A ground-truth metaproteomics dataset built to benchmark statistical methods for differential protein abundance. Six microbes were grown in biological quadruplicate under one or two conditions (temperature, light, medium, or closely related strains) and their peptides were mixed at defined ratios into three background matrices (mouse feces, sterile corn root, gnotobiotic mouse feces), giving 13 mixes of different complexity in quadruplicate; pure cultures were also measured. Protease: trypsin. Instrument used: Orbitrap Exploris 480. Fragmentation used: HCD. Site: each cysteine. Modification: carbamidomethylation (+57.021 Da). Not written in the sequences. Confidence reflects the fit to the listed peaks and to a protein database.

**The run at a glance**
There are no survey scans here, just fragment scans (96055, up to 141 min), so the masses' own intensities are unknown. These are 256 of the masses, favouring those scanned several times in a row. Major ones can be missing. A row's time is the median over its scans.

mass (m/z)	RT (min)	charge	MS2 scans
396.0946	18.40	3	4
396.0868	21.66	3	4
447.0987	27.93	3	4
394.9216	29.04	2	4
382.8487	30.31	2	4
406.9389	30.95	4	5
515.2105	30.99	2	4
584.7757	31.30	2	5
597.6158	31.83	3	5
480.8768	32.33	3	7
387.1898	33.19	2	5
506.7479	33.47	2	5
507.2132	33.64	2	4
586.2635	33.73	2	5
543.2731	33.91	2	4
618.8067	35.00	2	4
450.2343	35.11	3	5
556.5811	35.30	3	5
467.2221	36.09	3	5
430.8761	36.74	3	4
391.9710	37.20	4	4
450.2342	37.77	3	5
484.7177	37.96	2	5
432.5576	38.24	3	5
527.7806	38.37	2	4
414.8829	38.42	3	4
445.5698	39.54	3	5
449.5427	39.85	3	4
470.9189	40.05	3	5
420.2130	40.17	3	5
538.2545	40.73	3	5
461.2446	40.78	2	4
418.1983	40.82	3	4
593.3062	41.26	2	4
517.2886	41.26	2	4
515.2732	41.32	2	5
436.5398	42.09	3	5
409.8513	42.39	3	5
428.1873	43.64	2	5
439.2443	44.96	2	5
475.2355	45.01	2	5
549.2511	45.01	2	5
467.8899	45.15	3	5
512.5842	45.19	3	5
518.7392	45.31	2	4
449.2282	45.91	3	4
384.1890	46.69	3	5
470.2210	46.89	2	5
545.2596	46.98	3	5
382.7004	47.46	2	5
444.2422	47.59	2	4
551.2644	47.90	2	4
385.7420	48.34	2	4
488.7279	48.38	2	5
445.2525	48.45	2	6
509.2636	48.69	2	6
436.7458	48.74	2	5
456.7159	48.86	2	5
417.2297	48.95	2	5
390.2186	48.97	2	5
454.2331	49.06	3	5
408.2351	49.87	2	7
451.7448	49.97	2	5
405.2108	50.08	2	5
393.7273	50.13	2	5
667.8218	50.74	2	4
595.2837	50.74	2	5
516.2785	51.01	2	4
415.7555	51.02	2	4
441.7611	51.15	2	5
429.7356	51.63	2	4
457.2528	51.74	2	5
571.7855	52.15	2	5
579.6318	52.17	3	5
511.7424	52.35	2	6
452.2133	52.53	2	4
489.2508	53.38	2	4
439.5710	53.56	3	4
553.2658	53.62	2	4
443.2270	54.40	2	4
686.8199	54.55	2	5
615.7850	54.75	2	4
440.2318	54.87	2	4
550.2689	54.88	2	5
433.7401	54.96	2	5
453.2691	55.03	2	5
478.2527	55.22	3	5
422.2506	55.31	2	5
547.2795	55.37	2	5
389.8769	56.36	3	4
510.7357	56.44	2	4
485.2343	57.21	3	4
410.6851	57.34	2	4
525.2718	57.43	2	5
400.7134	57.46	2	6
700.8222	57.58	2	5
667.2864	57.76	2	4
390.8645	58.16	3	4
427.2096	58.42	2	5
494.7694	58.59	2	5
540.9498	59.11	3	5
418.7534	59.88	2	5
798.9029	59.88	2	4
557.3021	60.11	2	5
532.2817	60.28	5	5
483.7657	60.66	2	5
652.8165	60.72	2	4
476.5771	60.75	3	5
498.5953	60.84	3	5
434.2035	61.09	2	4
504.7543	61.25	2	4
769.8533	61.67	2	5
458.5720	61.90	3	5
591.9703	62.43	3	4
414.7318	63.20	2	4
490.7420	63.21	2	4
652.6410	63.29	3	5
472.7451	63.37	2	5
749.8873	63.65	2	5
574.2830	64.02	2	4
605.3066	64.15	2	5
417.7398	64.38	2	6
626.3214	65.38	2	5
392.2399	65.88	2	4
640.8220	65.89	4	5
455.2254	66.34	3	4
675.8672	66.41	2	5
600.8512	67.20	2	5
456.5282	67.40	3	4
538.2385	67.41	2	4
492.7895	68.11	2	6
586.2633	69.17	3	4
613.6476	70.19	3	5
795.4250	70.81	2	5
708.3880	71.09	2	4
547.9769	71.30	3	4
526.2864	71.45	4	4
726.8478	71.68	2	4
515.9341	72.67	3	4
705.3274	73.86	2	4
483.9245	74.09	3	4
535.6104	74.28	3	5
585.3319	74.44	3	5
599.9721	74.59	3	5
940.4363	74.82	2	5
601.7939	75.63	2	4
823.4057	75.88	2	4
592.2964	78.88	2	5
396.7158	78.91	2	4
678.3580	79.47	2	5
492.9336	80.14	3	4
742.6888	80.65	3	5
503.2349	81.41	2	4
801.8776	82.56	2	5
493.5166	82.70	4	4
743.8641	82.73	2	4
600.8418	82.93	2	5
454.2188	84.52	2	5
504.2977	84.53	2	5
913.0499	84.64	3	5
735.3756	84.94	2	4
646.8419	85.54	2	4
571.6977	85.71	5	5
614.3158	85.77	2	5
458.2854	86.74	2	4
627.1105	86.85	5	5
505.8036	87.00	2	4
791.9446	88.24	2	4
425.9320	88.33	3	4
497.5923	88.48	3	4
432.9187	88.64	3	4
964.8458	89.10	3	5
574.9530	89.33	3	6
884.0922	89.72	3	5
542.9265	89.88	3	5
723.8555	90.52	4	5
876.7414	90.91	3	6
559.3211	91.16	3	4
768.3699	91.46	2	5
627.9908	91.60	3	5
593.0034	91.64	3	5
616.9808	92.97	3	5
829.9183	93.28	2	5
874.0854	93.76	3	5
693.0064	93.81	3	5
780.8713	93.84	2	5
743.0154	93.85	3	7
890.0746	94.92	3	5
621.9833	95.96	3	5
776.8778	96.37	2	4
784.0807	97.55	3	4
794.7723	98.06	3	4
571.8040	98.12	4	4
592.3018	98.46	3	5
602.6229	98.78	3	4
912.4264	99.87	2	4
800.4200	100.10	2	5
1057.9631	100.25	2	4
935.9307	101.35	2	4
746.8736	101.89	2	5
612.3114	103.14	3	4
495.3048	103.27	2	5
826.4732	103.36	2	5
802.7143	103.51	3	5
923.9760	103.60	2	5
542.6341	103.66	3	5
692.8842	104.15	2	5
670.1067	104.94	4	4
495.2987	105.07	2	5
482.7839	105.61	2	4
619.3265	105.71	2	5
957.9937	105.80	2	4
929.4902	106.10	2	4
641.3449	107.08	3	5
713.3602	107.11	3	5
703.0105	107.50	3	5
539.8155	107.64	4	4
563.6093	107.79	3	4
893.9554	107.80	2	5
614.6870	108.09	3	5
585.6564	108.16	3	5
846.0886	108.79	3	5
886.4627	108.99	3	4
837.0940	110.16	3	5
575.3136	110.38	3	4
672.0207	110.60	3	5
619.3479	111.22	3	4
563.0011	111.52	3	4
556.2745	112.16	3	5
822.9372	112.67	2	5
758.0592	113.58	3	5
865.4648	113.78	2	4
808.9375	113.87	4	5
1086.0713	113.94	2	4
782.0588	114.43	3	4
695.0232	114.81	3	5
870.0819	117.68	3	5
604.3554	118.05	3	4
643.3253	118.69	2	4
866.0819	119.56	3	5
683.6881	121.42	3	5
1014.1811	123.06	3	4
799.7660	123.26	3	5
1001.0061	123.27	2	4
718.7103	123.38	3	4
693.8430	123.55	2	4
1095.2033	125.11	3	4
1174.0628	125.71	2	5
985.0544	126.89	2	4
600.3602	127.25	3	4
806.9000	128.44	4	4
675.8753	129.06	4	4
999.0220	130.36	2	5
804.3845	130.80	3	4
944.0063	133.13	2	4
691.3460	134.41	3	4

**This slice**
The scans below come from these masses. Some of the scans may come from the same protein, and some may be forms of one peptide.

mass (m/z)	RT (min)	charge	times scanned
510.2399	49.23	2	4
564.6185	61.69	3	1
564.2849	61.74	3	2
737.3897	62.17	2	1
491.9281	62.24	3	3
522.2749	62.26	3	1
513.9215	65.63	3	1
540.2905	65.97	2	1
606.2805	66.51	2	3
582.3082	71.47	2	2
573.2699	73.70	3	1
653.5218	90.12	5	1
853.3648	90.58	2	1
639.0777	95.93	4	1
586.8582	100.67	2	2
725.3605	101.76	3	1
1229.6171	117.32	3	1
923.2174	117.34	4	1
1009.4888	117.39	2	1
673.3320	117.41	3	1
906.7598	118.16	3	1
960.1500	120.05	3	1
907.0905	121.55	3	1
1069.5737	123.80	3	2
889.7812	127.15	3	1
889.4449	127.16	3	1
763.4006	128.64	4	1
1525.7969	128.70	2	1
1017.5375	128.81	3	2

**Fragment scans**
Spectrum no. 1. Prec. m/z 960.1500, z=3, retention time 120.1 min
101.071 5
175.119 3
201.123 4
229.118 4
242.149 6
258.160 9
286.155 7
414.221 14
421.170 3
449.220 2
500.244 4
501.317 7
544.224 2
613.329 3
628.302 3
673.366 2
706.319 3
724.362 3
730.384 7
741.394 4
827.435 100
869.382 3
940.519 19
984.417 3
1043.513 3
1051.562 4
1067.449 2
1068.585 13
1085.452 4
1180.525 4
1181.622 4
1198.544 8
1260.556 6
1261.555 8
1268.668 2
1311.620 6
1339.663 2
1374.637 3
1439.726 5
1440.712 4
What each peak is:
y1+ 175.119
y5+ 501.317
y7+ 673.366
y8+ 730.384
y9+ 827.435
y9++ 414.221
y10+ 940.519
y11+ 1068.585
b2+ 286.155
b3+ 449.220
b5+ 706.319
b6+ 869.382
b7+ 984.417
b8+ 1085.452
b9+ 1198.544
b10+ 1311.620
y11-NH3+ 1051.562
b8-H2O+ 1067.449
b9-H2O+ 1180.525
a2+ 258.160
p++ 1439.726
internal SL 201.123
internal IQ 242.149
internal YEQ 421.170
imm. Q 101.071
Top hit: WVYEQYDTLIQGNSLQLPGGDAGVVR
Posterior probability: 99%

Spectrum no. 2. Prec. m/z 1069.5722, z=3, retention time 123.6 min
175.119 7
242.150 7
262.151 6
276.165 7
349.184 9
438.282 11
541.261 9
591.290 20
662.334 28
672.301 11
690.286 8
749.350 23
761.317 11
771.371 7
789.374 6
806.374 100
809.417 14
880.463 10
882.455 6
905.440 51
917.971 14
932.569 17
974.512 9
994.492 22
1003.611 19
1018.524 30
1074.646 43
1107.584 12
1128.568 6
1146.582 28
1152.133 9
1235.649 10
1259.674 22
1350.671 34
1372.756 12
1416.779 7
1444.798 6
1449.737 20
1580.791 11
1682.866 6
What each peak is:
y1+ 175.119
y2+ 262.151
y3+ 349.184
y5+ 591.290
y6+ 662.334
y7+ 749.350
y8+ 806.374
y9+ 905.440
y10+ 1018.524
y11+ 1146.582
y12+ 1259.674
y13+ 1372.756
b4+ 438.282
b9+ 932.569
b10+ 1003.611
b11+ 1074.646
b17++ 882.455
b18++ 917.971
b19++ 974.512
y11-H2O+ 1128.568
y24-NH3++ 1235.649
b16-H2O++ 809.417
internal LQ 242.150
Top hit: RAPLPANLVAAPEDYGQALLQLVGSANQSSR
Posterior probability: 99%

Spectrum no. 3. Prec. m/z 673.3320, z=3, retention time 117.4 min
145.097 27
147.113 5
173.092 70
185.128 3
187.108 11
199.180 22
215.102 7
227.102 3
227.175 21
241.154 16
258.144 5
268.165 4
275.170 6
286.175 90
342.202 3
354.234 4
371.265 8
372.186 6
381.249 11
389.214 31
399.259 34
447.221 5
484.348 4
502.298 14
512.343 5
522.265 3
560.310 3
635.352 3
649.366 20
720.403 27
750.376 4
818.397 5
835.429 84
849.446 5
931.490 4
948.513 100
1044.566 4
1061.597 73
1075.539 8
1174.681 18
What each peak is:
y4+ 522.265
y5+ 635.352
y6+ 750.376
y7+ 849.446
y9+ 1075.539
b2+ 215.102
a2+ 187.108
Top hit: DVLSSSEGPAPEVDLFAER
Posterior probability: 90%
Likely co-fragmented peptide: TAILLDAFLNQK, charge 2, m/z 673.89; its peaks: y1+ 147.113, b2+ 173.092, y2+ 275.170, b3+ 286.175, y3+ 389.214, b4+ 399.259, y4+ 502.298, b5+ 512.343, y5+ 649.366, y6+ 720.403, y7+ 835.429, y8+ 948.513, y9+ 1061.597, y10+ 1174.681

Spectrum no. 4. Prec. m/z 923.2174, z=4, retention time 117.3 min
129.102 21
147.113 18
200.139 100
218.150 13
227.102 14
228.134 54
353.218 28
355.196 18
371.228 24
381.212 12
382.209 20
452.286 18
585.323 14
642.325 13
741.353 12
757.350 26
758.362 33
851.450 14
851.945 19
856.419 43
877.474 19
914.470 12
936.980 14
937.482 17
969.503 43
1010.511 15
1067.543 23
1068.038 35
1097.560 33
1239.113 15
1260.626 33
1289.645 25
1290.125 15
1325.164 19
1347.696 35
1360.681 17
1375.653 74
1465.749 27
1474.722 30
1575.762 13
What each peak is:
y1+ 147.113
y8+ 877.474
y12+ 1347.696
y15++ 851.450
y17++ 936.980
y18++ 1010.511
y19++ 1068.038
y22++ 1239.113
y23++ 1289.645
y24++ 1325.164
y25++ 1360.681
y27++ 1465.749
b2+ 228.134
b8+ 758.362
y1-H2O+ 129.102
b4-H2O+ 382.209
b8-NH3+ 741.353
a2+ 200.139
internal EP 227.102
internal PLAA 353.218
internal PEK 355.196
y15++ M+1 851.945
y17++ M+1 937.482
Top hit: NITATGAEPLAATDNLN(+0.98)FGNPEKPEIMGQFVEAVK with an M+2 precursor
Posterior probability: 30%
Lower-ranked matches: NITATGAEPLAATDN(+0.98)LNFGNPEKPEIMGQFVEAVK with an M+2 precursor (prob. 30%); NITATGAEPLAATDNLNFGNPEKPEIMGQFVEAVK with an M+3 precursor (prob. 25%)

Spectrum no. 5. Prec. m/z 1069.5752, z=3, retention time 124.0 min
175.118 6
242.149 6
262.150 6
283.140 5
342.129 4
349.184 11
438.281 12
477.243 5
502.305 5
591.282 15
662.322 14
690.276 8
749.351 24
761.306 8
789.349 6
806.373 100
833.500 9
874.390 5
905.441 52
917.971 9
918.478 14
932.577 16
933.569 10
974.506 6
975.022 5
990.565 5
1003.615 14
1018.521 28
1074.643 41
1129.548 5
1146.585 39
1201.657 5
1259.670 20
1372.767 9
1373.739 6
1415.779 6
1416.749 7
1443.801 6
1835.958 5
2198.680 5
The same precursor as scan 2 and at about the same time. The peaks in common include that scan's y6+, y7+, y8+, y9+, y10+, y11+, y12+ and y13+.
What each peak is:
y1+ 175.118
y2+ 262.150
y3+ 349.184
y4+ 477.243
y5+ 591.282
y6+ 662.322
y7+ 749.351
y8+ 806.373
y9+ 905.441
y10+ 1018.521
y11+ 1146.585
y12+ 1259.670
y13+ 1372.767
y14+ 1443.801
b4+ 438.281
b8+ 833.500
b9+ 932.577
b10+ 1003.615
b10++ 502.305
b11+ 1074.643
b14+ 1415.779
b18++ 917.971
b19++ 974.506
y8-NH3+ 789.349
y11-NH3+ 1129.548
internal LQ 242.149
internal PAN 283.140
internal PED 342.129
internal PEDYGQ 690.276
b18++ M+1 918.478
Top hit: RAPLPANLVAAPEDYGQALLQLVGSANQSSR
Posterior probability: 90%

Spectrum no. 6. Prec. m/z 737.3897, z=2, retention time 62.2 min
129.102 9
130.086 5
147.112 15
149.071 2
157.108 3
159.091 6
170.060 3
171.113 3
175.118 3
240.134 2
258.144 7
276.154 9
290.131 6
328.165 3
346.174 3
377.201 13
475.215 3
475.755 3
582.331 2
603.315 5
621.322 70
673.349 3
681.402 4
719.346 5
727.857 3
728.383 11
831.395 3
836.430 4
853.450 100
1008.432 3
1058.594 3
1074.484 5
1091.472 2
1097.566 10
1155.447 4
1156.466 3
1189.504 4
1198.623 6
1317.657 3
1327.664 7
What each peak is:
y1+ 147.112
y2+ 276.154
y3+ 377.201
y5+ 621.322
y12+ 1317.657
b5+ 582.331
b6+ 681.402
b8+ 853.450
b9++ 475.755
b10+ 1097.566
b11+ 1198.623
b12+ 1327.664
y1-H2O+ 129.102
y1-NH3+ 130.086
y2-H2O+ 258.144
y5-H2O+ 603.315
b8-NH3+ 836.430
p-H2O++ 728.383
internal PFT-H2O 328.165
internal PFT 346.174
internal PFTE 475.215
Top hit: RPTVQVGDPFTEK
Posterior probability: 99%

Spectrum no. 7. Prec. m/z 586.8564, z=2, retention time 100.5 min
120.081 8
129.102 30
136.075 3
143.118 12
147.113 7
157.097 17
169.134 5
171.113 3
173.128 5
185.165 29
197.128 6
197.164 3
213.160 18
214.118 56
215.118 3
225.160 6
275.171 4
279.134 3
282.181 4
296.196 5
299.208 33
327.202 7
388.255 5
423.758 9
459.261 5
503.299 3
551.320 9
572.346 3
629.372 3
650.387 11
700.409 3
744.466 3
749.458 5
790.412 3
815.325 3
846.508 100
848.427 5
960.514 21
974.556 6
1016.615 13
What each peak is:
y1+ 147.113
y3+ 275.171
y4+ 388.255
y5+ 551.320
y6+ 650.387
y7+ 749.458
y8+ 846.508
y8++ 423.758
y10+ 1016.615
b2+ 157.097
b3+ 214.118
b4+ 327.202
a2+ 129.102
a4+ 299.208
internal GL-CO 143.118
internal PV-CO 169.134
internal GL 171.113
internal PV 197.128
internal PVV 296.196
internal PVVY 459.261
internal PVVYL 572.346
imm. Y 136.075
Top hit: GVGLPVVYLGAK
Posterior probability: 99%

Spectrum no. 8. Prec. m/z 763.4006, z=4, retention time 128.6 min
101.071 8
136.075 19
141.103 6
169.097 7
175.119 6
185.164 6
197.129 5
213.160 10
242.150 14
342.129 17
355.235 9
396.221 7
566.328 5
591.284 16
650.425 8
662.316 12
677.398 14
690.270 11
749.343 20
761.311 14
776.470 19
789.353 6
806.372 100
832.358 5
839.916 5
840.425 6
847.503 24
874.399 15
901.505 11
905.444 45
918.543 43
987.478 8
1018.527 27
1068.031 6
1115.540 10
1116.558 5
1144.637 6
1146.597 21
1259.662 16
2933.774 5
Against scan 2, this peptide measures about 156.12 Da lighter. The peaks in common include scan 2's y1+, y5+, y8+, y9+ and y10+. Shifted by that mass: that scan's b10+ to 847.503 (b9+ here), b11+ to 918.543 (b10+ here).
What each peak is:
y1+ 175.119
y5+ 591.284
y6+ 662.316
y8+ 806.372
y9+ 905.444
y10+ 1018.527
b2+ 169.097
b7+ 677.398
b8+ 776.470
b9+ 847.503
b10+ 918.543
b12+ 1144.637
b13+ 1259.662
y8-NH3+ 789.353
a2+ 141.103
internal LV-CO 185.164
internal LV 213.160
internal LQ 242.150
internal PED 342.129
internal LLQ 355.235
internal LPAN 396.221
internal PANLVA 566.328
internal PEDYGQ 690.270
imm. Q 101.071
imm. Y 136.075
Top hit: APLPANLVAAPEDYGQALLQLVGSANQSSR
Posterior probability: 99%

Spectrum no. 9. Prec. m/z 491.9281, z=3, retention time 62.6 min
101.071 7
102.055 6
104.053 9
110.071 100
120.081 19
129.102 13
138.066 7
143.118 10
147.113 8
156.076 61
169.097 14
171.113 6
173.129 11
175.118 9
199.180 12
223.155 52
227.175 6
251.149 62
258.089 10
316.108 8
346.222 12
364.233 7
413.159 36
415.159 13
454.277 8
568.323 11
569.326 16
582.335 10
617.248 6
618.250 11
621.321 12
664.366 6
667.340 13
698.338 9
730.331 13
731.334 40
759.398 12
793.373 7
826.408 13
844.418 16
The same neutral mass as scan 6, in a different charge state and at about the same time. Shared peaks include that scan's b5+, y1+ and y5+.
What each peak is:
y1+ 147.113
y5+ 621.321
y7+ 793.373
b4+ 454.277
b5+ 582.335
y1-H2O+ 129.102
imm. Q 101.071
imm. E 102.055
imm. F 120.081
Top hit: RPTVQVGDPFTEK
Posterior probability: 90%
Likely co-fragmented peptide: HLLGFPCH, charge 2, m/z 490.74; its peaks: y1+ 156.076, b2+ 251.149, y2+ 316.108, b3+ 364.233, y3+ 413.159, b5+ 568.323, y5+ 617.248, y6+ 730.331

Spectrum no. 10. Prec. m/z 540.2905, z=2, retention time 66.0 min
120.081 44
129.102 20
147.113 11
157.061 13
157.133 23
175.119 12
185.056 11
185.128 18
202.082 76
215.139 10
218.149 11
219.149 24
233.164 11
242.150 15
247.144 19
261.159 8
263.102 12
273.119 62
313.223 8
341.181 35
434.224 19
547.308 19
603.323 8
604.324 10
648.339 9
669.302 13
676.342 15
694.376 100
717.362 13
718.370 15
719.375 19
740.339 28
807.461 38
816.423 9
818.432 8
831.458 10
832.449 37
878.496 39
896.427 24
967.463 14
What each peak is:
y1+ 147.113
y2+ 218.149
y4+ 434.224
y5+ 547.308
y6+ 694.376
y7+ 807.461
y8+ 878.496
b2+ 202.082
b3+ 273.119
y1-H2O+ 129.102
b2-NH3+ 185.056
internal IF-CO 233.164
internal IF 261.159
imm. F 120.081
Top hit: SNAIFLSEAK
Posterior probability: 99%
Likely co-fragmented peptide: IAGVAFEM(+15.99)AR, charge 2, m/z 540.78; its peaks: y1+ 175.119, b2+ 185.128, b3+ 242.150, y5+ 669.302, y6+ 740.339, y8+ 896.427, y9+ 967.463

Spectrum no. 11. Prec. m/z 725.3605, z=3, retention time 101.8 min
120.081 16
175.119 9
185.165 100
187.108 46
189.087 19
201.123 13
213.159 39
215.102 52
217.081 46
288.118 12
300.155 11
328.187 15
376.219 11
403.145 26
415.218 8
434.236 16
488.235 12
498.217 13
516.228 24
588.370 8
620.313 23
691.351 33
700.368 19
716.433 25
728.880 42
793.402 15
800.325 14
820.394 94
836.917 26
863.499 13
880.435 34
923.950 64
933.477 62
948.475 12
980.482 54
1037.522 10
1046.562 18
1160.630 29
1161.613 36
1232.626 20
What each peak is:
y1+ 175.119
y12++ 700.368
y13++ 728.880
y14++ 793.402
y15++ 836.917
y16++ 880.435
y17++ 923.950
b2+ 215.102
b3+ 328.187
b4+ 415.218
a2+ 187.108
imm. F 120.081
Top hit: DVLSSSEGPAPEVDLFAERR
Posterior probability: 90%
Likely co-fragmented peptide: SEADLIEAWSTAR, charge 2, m/z 724.85; its peaks: b2+ 217.081, b3+ 288.118, b4+ 403.145, y4+ 434.236, b5+ 516.228, y5+ 620.313, y6+ 691.351, y7+ 820.394, y8+ 933.477, y9+ 1046.562, y11+ 1232.626

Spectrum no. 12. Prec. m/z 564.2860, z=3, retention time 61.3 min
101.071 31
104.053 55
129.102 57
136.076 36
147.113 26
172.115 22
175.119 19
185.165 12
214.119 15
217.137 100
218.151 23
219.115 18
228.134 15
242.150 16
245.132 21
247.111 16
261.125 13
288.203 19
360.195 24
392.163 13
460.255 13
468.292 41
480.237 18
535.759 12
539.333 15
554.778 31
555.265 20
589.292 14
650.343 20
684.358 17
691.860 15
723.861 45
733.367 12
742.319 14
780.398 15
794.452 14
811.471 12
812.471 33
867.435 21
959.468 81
What each peak is:
y1+ 147.113
y2+ 218.151
y6+ 733.367
y8+ 959.468
y8++ 480.237
y11++ 650.343
y12++ 723.861
y13++ 780.398
b2+ 245.132
b3+ 392.163
y1-H2O+ 129.102
y12-CH4SO++ 691.860
a2+ 217.137
internal M(+15.99)V-CO 219.115
internal LQ 242.150
internal M(+15.99)V 247.111
internal LM(+15.99) 261.125
internal LM(+15.99)V 360.195
imm. Q 101.071
imm. M 104.053
Top hit: MLM(+15.99)VLQPEKEEEAK
Posterior probability: 98%

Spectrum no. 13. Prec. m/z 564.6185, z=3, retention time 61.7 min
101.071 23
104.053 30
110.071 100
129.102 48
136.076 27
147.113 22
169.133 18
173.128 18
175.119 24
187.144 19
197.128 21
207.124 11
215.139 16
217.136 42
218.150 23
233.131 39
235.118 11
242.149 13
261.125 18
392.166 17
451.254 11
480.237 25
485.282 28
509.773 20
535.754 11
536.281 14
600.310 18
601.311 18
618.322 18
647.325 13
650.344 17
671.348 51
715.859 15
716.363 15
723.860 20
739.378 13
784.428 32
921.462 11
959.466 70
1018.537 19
What each peak is:
y1+ 147.113
y2+ 218.150
y8+ 959.466
y8++ 480.237
y11++ 650.344
y12++ 715.859
b2+ 261.125
b3+ 392.166
y1-H2O+ 129.102
y9-NH3++ 535.754
b2-CH4SO+ 197.128
a2+ 233.131
imm. Q 101.071
imm. M 104.053
y12++ M+1 716.363
Top hit: M(+15.99)LMVLQPEKEEEAK with an M+1 precursor
Posterior probability: 75%
Lower-ranked matches: MLM(+15.99)VLQPEKEEEAK with an M+1 precursor (prob. 10%)

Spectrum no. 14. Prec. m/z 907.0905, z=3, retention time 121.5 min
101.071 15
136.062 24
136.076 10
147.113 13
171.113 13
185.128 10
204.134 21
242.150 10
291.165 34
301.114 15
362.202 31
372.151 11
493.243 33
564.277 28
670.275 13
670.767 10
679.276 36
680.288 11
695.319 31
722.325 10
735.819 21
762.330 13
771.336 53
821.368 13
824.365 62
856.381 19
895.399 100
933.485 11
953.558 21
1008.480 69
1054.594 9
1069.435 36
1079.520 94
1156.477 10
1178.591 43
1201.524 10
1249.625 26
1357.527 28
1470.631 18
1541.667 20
What each peak is:
y1+ 147.113
y2+ 204.134
y3+ 291.165
y4+ 362.202
y5+ 493.243
y6+ 564.277
y7+ 695.319
y8+ 824.365
y9+ 895.399
y10+ 1008.480
y11+ 1079.520
y12+ 1178.591
y13+ 1249.625
b3+ 301.114
b4+ 372.151
b10+ 1069.435
b11+ 1156.477
b14+ 1357.527
b14++ 679.276
b15+ 1470.631
b15++ 735.819
b16+ 1541.667
b16++ 771.336
b18++ 856.381
b14-H2O++ 670.275
b14-NH3++ 670.767
b16-H2O++ 762.330
internal GL 171.113
internal LA 185.128
internal GLA 242.150
imm. Q 101.071
Top hit: N(+0.98)GQATACHDISSGGLAVALAEMAMASGK
Posterior probability: 95%

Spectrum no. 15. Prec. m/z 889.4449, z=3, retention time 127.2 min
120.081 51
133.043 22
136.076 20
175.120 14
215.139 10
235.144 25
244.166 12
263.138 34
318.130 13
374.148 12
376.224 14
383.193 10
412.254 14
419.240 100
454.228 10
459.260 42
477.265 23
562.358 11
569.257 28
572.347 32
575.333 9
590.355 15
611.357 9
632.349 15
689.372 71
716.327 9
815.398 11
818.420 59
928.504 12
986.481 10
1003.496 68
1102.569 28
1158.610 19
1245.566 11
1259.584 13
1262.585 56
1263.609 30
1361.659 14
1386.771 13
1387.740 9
What each peak is:
y1+ 175.120
y3+ 419.240
y5+ 575.333
y6+ 632.349
y7+ 689.372
y8+ 818.420
y10+ 1003.496
y11+ 1102.569
y12+ 1262.585
y13+ 1361.659
b2+ 263.138
b3+ 376.224
b4+ 477.265
b5+ 590.355
b11+ 1158.610
y10-NH3+ 986.481
y12-NH3+ 1245.566
b4-H2O+ 459.260
b5-H2O+ 572.347
a2+ 235.144
a5+ 562.358
internal LT 215.139
internal CVN 374.148
internal PADV 383.193
internal PADVA 454.228
internal PADVAD 569.257
imm. F 120.081
imm. C(cam) 133.043
imm. Y 136.076
Top hit: YVLTLPADVADFVCVNAEGGGVPFR
Posterior probability: 99%

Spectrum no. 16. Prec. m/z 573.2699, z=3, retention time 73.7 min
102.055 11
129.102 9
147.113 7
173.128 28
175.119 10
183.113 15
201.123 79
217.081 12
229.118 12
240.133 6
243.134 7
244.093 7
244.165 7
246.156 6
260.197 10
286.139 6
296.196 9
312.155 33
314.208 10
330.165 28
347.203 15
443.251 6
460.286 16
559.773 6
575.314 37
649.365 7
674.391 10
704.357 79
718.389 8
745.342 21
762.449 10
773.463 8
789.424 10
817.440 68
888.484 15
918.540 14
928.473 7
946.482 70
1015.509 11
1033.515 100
What each peak is:
y1+ 175.119
y8++ 559.773
y12++ 745.342
b2+ 229.118
b3+ 286.139
a2+ 201.123
imm. E 102.055
Top hit: DLGDQAPEYDRPWR
Posterior probability: 90%
Likely co-fragmented peptide: ISELEDLTAR, charge 2, m/z 573.80; its peaks: y2+ 246.156, b3+ 330.165, y3+ 347.203, b4+ 443.251, y4+ 460.286, y5+ 575.314, y6+ 704.357, y7+ 817.440, y8+ 946.482, y9+ 1033.515

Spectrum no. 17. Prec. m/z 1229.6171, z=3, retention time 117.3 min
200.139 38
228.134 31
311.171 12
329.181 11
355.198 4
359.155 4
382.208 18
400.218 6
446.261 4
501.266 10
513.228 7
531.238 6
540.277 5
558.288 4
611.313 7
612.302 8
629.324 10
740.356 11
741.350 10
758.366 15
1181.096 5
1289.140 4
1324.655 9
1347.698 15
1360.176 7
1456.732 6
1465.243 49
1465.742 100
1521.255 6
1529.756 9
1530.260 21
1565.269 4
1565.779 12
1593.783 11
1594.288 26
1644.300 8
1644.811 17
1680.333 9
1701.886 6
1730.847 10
What each peak is:
y4+ 446.261
y12+ 1347.698
y15+ 1701.886
y21++ 1181.096
y23++ 1289.140
y24++ 1324.655
y25++ 1360.176
y27++ 1465.243
y28++ 1529.756
y29++ 1565.269
y30++ 1593.783
y31++ 1644.300
b2+ 228.134
b3+ 329.181
b4+ 400.218
b5+ 501.266
b6+ 558.288
b7+ 629.324
b8+ 758.366
y27-NH3++ 1456.732
y28-NH3++ 1521.255
b3-H2O+ 311.171
b4-H2O+ 382.208
b6-H2O+ 540.277
b7-H2O+ 611.313
b7-NH3+ 612.302
b8-H2O+ 740.356
b8-NH3+ 741.350
a2+ 200.139
internal PEK 355.198
internal TGAE 359.155
y27++ M+1 1465.742
y28++ M+1 1530.260
y29++ M+1 1565.779
y30++ M+1 1594.288
y31++ M+1 1644.811
Top hit: NITATGAEPLAATDNLNFGNPEKPEIMGQFVEAVK
Posterior probability: 90%

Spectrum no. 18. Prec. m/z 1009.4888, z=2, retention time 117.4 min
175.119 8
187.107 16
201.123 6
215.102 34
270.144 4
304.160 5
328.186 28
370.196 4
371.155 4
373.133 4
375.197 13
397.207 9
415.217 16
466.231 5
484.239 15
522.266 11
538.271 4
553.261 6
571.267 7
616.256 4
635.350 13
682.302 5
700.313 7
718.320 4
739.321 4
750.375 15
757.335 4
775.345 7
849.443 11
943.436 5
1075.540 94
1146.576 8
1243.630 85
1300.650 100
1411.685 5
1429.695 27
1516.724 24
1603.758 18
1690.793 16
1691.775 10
The same neutral mass as scan 3, in a different charge state and at about the same time. The peaks in common include that scan's b2+, y4+, y5+, y6+, y7+ and y9+.
What each peak is:
y1+ 175.119
y2+ 304.160
y3+ 375.197
y4+ 522.266
y5+ 635.350
y6+ 750.375
y7+ 849.443
y9+ 1075.540
y9++ 538.271
y10+ 1146.576
y11+ 1243.630
y12+ 1300.650
y13+ 1429.695
y14+ 1516.724
y15+ 1603.758
y16+ 1690.793
b2+ 215.102
b3+ 328.186
b4+ 415.217
b7+ 718.320
b8+ 775.345
b10+ 943.436
y13-H2O+ 1411.685
b4-H2O+ 397.207
b5-H2O+ 484.239
b6-H2O+ 571.267
b7-H2O+ 700.313
b8-H2O+ 757.335
a2+ 187.107
internal LS 201.123
internal SEGP 371.155
Top hit: DVLSSSEGPAPEVDLFAER
Posterior probability: 99%

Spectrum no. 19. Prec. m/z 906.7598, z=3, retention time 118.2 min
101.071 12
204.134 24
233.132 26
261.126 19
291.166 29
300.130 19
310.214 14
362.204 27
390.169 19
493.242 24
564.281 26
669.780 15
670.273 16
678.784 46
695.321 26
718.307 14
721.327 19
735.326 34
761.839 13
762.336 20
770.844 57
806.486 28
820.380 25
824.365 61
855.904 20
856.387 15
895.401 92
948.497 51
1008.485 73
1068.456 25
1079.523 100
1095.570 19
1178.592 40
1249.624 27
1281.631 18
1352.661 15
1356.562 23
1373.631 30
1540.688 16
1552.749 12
Compared with scan 14, this peptide measures about 0.99 Da lighter. The peaks in common include scan 14's y6+, y7+, y8+, y9+, y10+, y11+, y12+ and y13+. Shifted by that mass, divided by the ion's charge: scan 14's b3+ to 300.130, b10+ to 1068.456, b14+ to 1356.562, b14++ to 678.784, b15++ to 735.326.
What each peak is:
y2+ 204.134
y3+ 291.166
y4+ 362.204
y5+ 493.242
y6+ 564.281
y7+ 695.321
y8+ 824.365
y9+ 895.401
y10+ 1008.485
y11+ 1079.523
y12+ 1178.592
y13+ 1249.624
b3+ 300.130
b10+ 1068.456
b14+ 1356.562
b14++ 678.784
b15++ 735.326
b16+ 1540.688
b16++ 770.844
b17++ 820.380
b18++ 855.904
b14-H2O++ 669.780
b14-NH3++ 670.273
b16-H2O++ 761.839
b16-NH3++ 762.336
imm. Q 101.071
Top hit: NGQATACHDISSGGLAVALAEMAMASGK
Posterior probability: 99%
Likely co-fragmented peptide: M(+15.99)IEAADAFPMNLAFAGK, charge 2, m/z 906.93; its peaks: b2+ 261.126, b3+ 390.169, b7+ 718.307, y9+ 948.497, y10+ 1095.570, y12+ 1281.631, y13+ 1352.661, y15+ 1552.749

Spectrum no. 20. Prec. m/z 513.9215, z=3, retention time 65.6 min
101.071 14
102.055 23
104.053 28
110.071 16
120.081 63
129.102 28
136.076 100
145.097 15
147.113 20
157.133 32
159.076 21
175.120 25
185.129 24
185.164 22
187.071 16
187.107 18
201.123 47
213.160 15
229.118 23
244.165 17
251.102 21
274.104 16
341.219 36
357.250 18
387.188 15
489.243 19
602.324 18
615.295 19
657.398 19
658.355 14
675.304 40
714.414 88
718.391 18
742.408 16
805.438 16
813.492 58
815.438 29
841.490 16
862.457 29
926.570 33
What each peak is:
y1+ 175.120
y4+ 489.243
y6+ 675.304
b2+ 187.071
b7+ 718.391
a2+ 159.076
imm. Q 101.071
imm. E 102.055
imm. H 110.071
imm. F 120.081
Top hit: GEPHALLFGEDQAR
Posterior probability: 90%

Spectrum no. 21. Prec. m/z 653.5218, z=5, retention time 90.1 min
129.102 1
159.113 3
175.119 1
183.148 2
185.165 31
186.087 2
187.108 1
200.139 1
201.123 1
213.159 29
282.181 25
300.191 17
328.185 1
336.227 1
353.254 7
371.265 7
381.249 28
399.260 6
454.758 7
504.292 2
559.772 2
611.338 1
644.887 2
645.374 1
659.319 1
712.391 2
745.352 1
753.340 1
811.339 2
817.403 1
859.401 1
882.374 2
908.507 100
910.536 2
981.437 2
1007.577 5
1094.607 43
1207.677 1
What each peak is:
y1+ 175.119
y8++ 559.772
y10++ 659.319
y14++ 859.401
b7+ 811.339
b9+ 981.437
Top hit: VMHQGEEVANLPIKDLGDQAPEYDRPWR
Posterior probability: 90%
Likely co-fragmented peptide: VLSVPVTYTSLK, charge 2, m/z 653.88; its peaks: b2+ 213.159, b3+ 300.191, b4+ 399.260, y5+ 611.338, y6+ 712.391, y8+ 908.507, y9+ 1007.577, y10+ 1094.607

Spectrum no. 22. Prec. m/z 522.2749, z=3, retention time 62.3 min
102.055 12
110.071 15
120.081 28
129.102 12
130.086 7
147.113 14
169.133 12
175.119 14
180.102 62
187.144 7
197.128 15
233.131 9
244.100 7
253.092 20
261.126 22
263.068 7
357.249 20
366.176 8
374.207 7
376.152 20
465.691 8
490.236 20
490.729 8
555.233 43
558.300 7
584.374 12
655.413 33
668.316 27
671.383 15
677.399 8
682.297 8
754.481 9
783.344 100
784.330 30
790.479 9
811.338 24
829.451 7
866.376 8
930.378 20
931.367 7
What each peak is:
y1+ 147.113
y3+ 357.249
y5+ 584.374
y6+ 655.413
y7+ 754.481
b6+ 682.297
b7+ 811.338
y1-H2O+ 129.102
y1-NH3+ 130.086
imm. E 102.055
imm. H 110.071
Top hit: VMHQGEEVANLPIK
Posterior probability: 90%
Likely co-fragmented peptide: LM(+15.99)DIGCYR, charge 2, m/z 522.24; its peaks: y1+ 175.119, b2+ 261.126, b3+ 376.152, y4+ 555.233, y5+ 668.316, y6+ 783.344, y7+ 930.378

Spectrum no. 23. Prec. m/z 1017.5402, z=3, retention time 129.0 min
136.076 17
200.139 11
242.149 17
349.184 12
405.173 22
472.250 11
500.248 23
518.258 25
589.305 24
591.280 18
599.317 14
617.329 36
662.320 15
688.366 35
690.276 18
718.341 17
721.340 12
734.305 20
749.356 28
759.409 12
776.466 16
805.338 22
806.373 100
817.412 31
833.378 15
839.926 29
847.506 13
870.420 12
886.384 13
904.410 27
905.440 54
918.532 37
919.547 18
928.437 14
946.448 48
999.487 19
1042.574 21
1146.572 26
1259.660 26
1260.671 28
The same neutral mass as scan 8, at another charge and at about the same time. Shared peaks include scan 8's b8+, b9+, b10+, b13+, y5+, y6+, y8+ and y9+.
What each peak is:
y3+ 349.184
y5+ 591.280
y6+ 662.320
y7+ 749.356
y8+ 806.373
y9+ 905.440
y11+ 1146.572
b8+ 776.466
b9+ 847.506
b10+ 918.532
b13+ 1259.660
internal VAA 242.149
internal PEDYGQ 690.276
imm. Y 136.076
b13+ M+1 1260.671
Top hit: APLPANLVAAPEDYGQALLQLVGSANQSSR
Posterior probability: 90%

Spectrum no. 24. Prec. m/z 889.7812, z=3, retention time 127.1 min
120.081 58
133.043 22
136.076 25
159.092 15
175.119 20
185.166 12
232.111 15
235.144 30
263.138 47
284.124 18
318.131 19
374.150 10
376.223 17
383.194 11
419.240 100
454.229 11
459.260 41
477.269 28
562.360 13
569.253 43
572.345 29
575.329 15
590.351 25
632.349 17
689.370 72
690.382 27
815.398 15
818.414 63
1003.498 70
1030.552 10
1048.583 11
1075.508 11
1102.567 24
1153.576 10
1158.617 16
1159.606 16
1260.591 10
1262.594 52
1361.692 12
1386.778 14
What each peak is:
y1+ 175.119
y3+ 419.240
y5+ 575.329
y6+ 632.349
y7+ 689.370
y8+ 818.414
y10+ 1003.498
y11+ 1102.567
y12+ 1262.594
b2+ 263.138
b3+ 376.223
b4+ 477.269
b5+ 590.351
b11+ 1158.617
b4-H2O+ 459.260
b5-H2O+ 572.345
a2+ 235.144
a5+ 562.360
internal PAD 284.124
internal CVN 374.150
internal PADV 383.194
internal PADVA 454.229
internal PADVAD 569.253
imm. F 120.081
imm. C(cam) 133.043
imm. Y 136.076
Top hit: YVLTLPADVADFVCVNAEGGGVPFR with an M+1 precursor
Posterior probability: 99%

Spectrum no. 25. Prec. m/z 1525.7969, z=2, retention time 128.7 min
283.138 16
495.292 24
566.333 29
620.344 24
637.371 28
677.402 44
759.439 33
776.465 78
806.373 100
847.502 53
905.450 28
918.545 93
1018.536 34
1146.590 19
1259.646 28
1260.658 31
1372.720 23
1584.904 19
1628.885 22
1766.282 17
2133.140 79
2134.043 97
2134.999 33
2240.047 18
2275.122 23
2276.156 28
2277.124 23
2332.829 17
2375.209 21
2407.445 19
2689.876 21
Same neutral mass as scan 8, in a different charge state and at about the same time. The peaks in common include scan 8's b7+, b8+, b9+, b10+, b13+, y8+, y9+ and y10+.
What each peak is:
y8+ 806.373
y9+ 905.450
y10+ 1018.536
y11+ 1146.590
y16+ 1628.885
y22+ 2275.122
b7+ 677.402
b8+ 776.465
b9+ 847.502
b10+ 918.545
b13+ 1259.646
b8-NH3+ 759.439
internal PAN 283.138
internal PANLV 495.292
internal PANLVA 566.333
b13+ M+1 1260.658
Top hit: APLPANLVAAPEDYGQALLQLVGSANQSSR
Posterior probability: 90%

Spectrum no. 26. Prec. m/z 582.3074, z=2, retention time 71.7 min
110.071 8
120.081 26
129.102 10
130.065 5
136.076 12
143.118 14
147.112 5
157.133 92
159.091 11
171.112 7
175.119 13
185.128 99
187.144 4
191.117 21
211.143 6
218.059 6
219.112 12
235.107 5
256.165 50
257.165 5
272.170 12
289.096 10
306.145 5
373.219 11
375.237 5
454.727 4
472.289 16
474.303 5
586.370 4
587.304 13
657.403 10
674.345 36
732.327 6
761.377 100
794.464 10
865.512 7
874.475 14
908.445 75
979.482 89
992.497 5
What each peak is:
y1+ 175.119
y2+ 272.170
y3+ 373.219
y4+ 472.289
y6+ 674.345
y7+ 761.377
y8+ 908.445
y8++ 454.727
y9+ 979.482
b2+ 185.128
b3+ 256.165
a2+ 157.133
internal AF-CO 191.117
internal AF 219.112
internal FS 235.107
internal AFS 306.145
imm. F 120.081
Top hit: ALAFSSDVTPR
Posterior probability: 99%

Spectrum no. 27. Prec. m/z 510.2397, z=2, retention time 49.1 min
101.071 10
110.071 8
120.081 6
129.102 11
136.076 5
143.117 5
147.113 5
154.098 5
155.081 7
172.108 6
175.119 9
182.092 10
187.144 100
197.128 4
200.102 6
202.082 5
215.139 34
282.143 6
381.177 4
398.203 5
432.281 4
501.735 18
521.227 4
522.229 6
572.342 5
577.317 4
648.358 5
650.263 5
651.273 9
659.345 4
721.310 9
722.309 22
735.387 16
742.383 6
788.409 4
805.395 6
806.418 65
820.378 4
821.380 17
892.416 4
What each peak is:
y1+ 175.119
y3+ 521.227
y4+ 650.263
y5+ 721.310
y6+ 820.378
b2+ 200.102
b2-H2O+ 182.092
b3-NH3+ 282.143
a1+ 101.071
a2+ 172.108
Top hit: QAVAECWR
Posterior probability: 99%

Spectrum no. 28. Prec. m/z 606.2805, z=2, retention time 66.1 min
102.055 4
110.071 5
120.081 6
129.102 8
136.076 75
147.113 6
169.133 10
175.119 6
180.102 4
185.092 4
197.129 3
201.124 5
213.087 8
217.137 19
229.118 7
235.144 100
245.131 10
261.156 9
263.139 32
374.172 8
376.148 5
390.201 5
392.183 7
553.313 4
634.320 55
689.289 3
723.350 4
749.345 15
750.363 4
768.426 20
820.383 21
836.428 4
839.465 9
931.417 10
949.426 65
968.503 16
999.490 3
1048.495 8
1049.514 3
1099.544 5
What each peak is:
y1+ 147.113
y3+ 261.156
y4+ 390.201
y6+ 634.320
y7+ 749.345
y8+ 820.383
y9+ 949.426
y10+ 1048.495
b2+ 263.139
b3+ 392.183
y1-H2O+ 129.102
y9-H2O+ 931.417
b2-H2O+ 245.131
b3-H2O+ 374.172
a2+ 235.144
internal DP-CO 185.092
internal VE-CO 201.124
internal DP 213.087
internal VE 229.118
imm. E 102.055
imm. F 120.081
imm. Y 136.076
Top hit: YVEADPFEGGK
Posterior probability: 99%
Likely co-fragmented peptide: IMEAPVDNPVK, charge 2, m/z 606.82; its peaks: y7+ 768.426, y8+ 839.465, y9+ 968.503, y10+ 1099.544

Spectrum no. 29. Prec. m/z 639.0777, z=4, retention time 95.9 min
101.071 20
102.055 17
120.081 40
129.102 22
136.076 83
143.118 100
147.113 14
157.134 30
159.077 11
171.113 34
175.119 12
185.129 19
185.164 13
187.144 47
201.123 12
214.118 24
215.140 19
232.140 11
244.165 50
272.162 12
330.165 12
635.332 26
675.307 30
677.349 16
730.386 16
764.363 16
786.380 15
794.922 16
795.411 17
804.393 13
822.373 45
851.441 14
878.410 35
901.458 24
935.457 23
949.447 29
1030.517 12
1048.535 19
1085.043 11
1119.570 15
What each peak is:
y1+ 175.119
y6+ 675.307
y7+ 822.373
y8+ 935.457
y9+ 1048.535
y10+ 1119.570
y12++ 677.349
y20++ 1085.043
b2+ 171.113
b3+ 272.162
y9-H2O+ 1030.517
a2+ 143.118
a3+ 244.165
internal LT-CO 187.144
internal LS 201.123
internal LT 215.140
internal TID 330.165
imm. Q 101.071
imm. E 102.055
imm. F 120.081
Top hit: GLTIDLSEGKGEPHALLFGEDQAR
Posterior probability: 90%
Likely co-fragmented peptide: ALQEQFSYANEM(+15.99)MIPK, charge 3, m/z 639.30; its peaks: y1+ 147.113, b2+ 185.129, y6+ 764.363, b7+ 804.393, y7+ 878.410, y8+ 949.447

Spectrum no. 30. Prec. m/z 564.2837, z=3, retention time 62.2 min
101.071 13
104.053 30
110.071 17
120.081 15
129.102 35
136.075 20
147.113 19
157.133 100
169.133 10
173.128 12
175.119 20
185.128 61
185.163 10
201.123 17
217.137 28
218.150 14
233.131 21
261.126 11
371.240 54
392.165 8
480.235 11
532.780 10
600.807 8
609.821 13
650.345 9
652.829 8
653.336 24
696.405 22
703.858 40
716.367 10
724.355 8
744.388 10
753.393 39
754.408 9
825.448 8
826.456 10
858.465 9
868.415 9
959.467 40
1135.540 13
The same precursor as scan 12. A modification may sit on another residue here, which would move the fragments between the two sites. Shared peaks include that scan's b3+, y1+, y2+, y8+, y8++ and y11++.
What each peak is:
y1+ 147.113
y2+ 218.150
y8+ 959.467
y8++ 480.235
y10++ 600.807
y11++ 650.345
b2+ 261.126
b3+ 392.165
y1-H2O+ 129.102
y2-NH3+ 201.123
a2+ 233.131
imm. Q 101.071
imm. M 104.053
Top hit: M(+15.99)LMVLQPEKEEEAK
Posterior probability: 80%
Lower-ranked matches: MLM(+15.99)VLQPEKEEEAK (prob. 5%)

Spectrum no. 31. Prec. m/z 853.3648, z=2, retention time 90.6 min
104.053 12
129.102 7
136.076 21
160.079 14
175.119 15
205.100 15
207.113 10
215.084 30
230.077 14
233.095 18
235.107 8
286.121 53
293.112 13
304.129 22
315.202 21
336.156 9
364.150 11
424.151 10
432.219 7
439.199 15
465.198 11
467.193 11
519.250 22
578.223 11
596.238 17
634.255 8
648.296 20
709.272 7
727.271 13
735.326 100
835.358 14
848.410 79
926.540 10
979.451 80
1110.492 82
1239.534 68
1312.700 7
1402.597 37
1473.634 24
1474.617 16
What each peak is:
y1+ 175.119
y3+ 432.219
y4+ 519.250
y5+ 648.296
y6+ 735.326
y7+ 848.410
y8+ 979.451
y9+ 1110.492
y10+ 1239.534
y11+ 1402.597
y12+ 1473.634
b2+ 233.095
b3+ 304.129
b4+ 467.193
b5+ 596.238
b6+ 727.271
b2-H2O+ 215.084
b3-H2O+ 286.121
b5-H2O+ 578.223
b6-H2O+ 709.272
a2+ 205.100
a4+ 439.199
internal AY-CO 207.113
internal AY 235.107
internal YE 293.112
internal TAY 336.156
internal AYE 364.150
internal YEM 424.151
internal TAYE 465.198
imm. M 104.053
imm. Y 136.076
Top hit: MTAYEMMLSESQER
Posterior probability: 99%

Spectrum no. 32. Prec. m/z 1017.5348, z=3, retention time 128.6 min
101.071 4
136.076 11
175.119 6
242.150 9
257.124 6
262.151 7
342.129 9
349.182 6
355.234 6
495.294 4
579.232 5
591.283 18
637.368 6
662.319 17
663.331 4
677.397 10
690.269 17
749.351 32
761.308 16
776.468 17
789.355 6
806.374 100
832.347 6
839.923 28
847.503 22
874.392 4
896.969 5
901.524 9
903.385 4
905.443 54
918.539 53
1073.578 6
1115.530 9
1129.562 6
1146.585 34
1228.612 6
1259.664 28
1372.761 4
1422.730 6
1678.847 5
The same neutral mass as scan 25, at another charge and at about the same time. The peaks in common include scan 25's b7+, b8+, b9+, b10+, b13+, y8+, y9+ and y11+.
What each peak is:
y1+ 175.119
y2+ 262.151
y3+ 349.182
y5+ 591.283
y6+ 662.319
y7+ 749.351
y8+ 806.374
y9+ 905.443
y11+ 1146.585
y13+ 1372.761
b7+ 677.397
b8+ 776.468
b9+ 847.503
b10+ 918.539
b13+ 1259.664
b14+ 1422.730
b17+ 1678.847
y8-NH3+ 789.355
y11-NH3+ 1129.562
internal LQ 242.150
internal GQA 257.124
internal PED 342.129
internal LLQ 355.234
internal PANLV 495.294
internal PEDYGQ 690.269
imm. Q 101.071
imm. Y 136.076
Top hit: APLPANLVAAPEDYGQALLQLVGSANQSSR
Posterior probability: 99%

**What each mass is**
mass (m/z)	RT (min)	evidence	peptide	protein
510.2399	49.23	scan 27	QAVAECWR	purL
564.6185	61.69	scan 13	M(+15.99)LMVLQPEKEEEAK with an M+1 precursor (uncertain)	purL, if the peptide is right
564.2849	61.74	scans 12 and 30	MLM(+15.99)VLQPEKEEEAK	purL
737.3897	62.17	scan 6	RPTVQVGDPFTEK	purL
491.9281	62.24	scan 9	RPTVQVGDPFTEK	purL
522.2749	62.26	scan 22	VMHQGEEVANLPIK	purL
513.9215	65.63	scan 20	GEPHALLFGEDQAR	purL
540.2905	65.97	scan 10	SNAIFLSEAK	purL
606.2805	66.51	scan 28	YVEADPFEGGK	purL
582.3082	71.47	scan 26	ALAFSSDVTPR	purL
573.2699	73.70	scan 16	DLGDQAPEYDRPWR	purL
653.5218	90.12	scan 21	VMHQGEEVANLPIKDLGDQAPEYDRPWR	purL
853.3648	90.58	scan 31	MTAYEMMLSESQER	purL
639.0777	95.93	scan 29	GLTIDLSEGKGEPHALLFGEDQAR	purL
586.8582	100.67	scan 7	GVGLPVVYLGAK	purL
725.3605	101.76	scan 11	DVLSSSEGPAPEVDLFAERR	purL
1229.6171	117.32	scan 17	NITATGAEPLAATDNLNFGNPEKPEIMGQFVEAVK	purL
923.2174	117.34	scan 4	NITATGAEPLAATDNLN(+0.98)FGNPEKPEIMGQFVEAVK with an M+2 precursor (uncertain)	purL
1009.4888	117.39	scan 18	DVLSSSEGPAPEVDLFAER	purL
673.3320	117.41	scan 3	DVLSSSEGPAPEVDLFAER	purL
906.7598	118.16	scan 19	NGQATACHDISSGGLAVALAEMAMASGK	purL
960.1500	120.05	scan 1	WVYEQYDTLIQGNSLQLPGGDAGVVR	purL
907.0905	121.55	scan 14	N(+0.98)GQATACHDISSGGLAVALAEMAMASGK	purL
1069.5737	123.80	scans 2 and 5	RAPLPANLVAAPEDYGQALLQLVGSANQSSR	purL
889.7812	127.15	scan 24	YVLTLPADVADFVCVNAEGGGVPFR with an M+1 precursor	purL
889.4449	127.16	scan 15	YVLTLPADVADFVCVNAEGGGVPFR	purL
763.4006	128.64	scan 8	APLPANLVAAPEDYGQALLQLVGSANQSSR	purL
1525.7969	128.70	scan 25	APLPANLVAAPEDYGQALLQLVGSANQSSR	purL
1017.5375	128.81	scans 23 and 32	APLPANLVAAPEDYGQALLQLVGSANQSSR	purL

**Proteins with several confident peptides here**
- Scans 1, 2, 3, 4, 5, 6, 7, 8, 9, 10, 11, 12, 14, 15, 16, 17, 18, 19, 20, 21, 22, 23, 24, 25, 26, 27, 28, 29, 30, 31 and 32: 21 peptides of Phosphoribosylformylglycinamidine synthase subunit PurL (purL, Q1MG23, Rhizobium johnstonii). These scans cover residues 192-213, 237-249, 304-331, 355-382, 387-417, 419-444, 452-516, 593-612 and 623-699 of its 744 residues. Scan 13 may belong here too.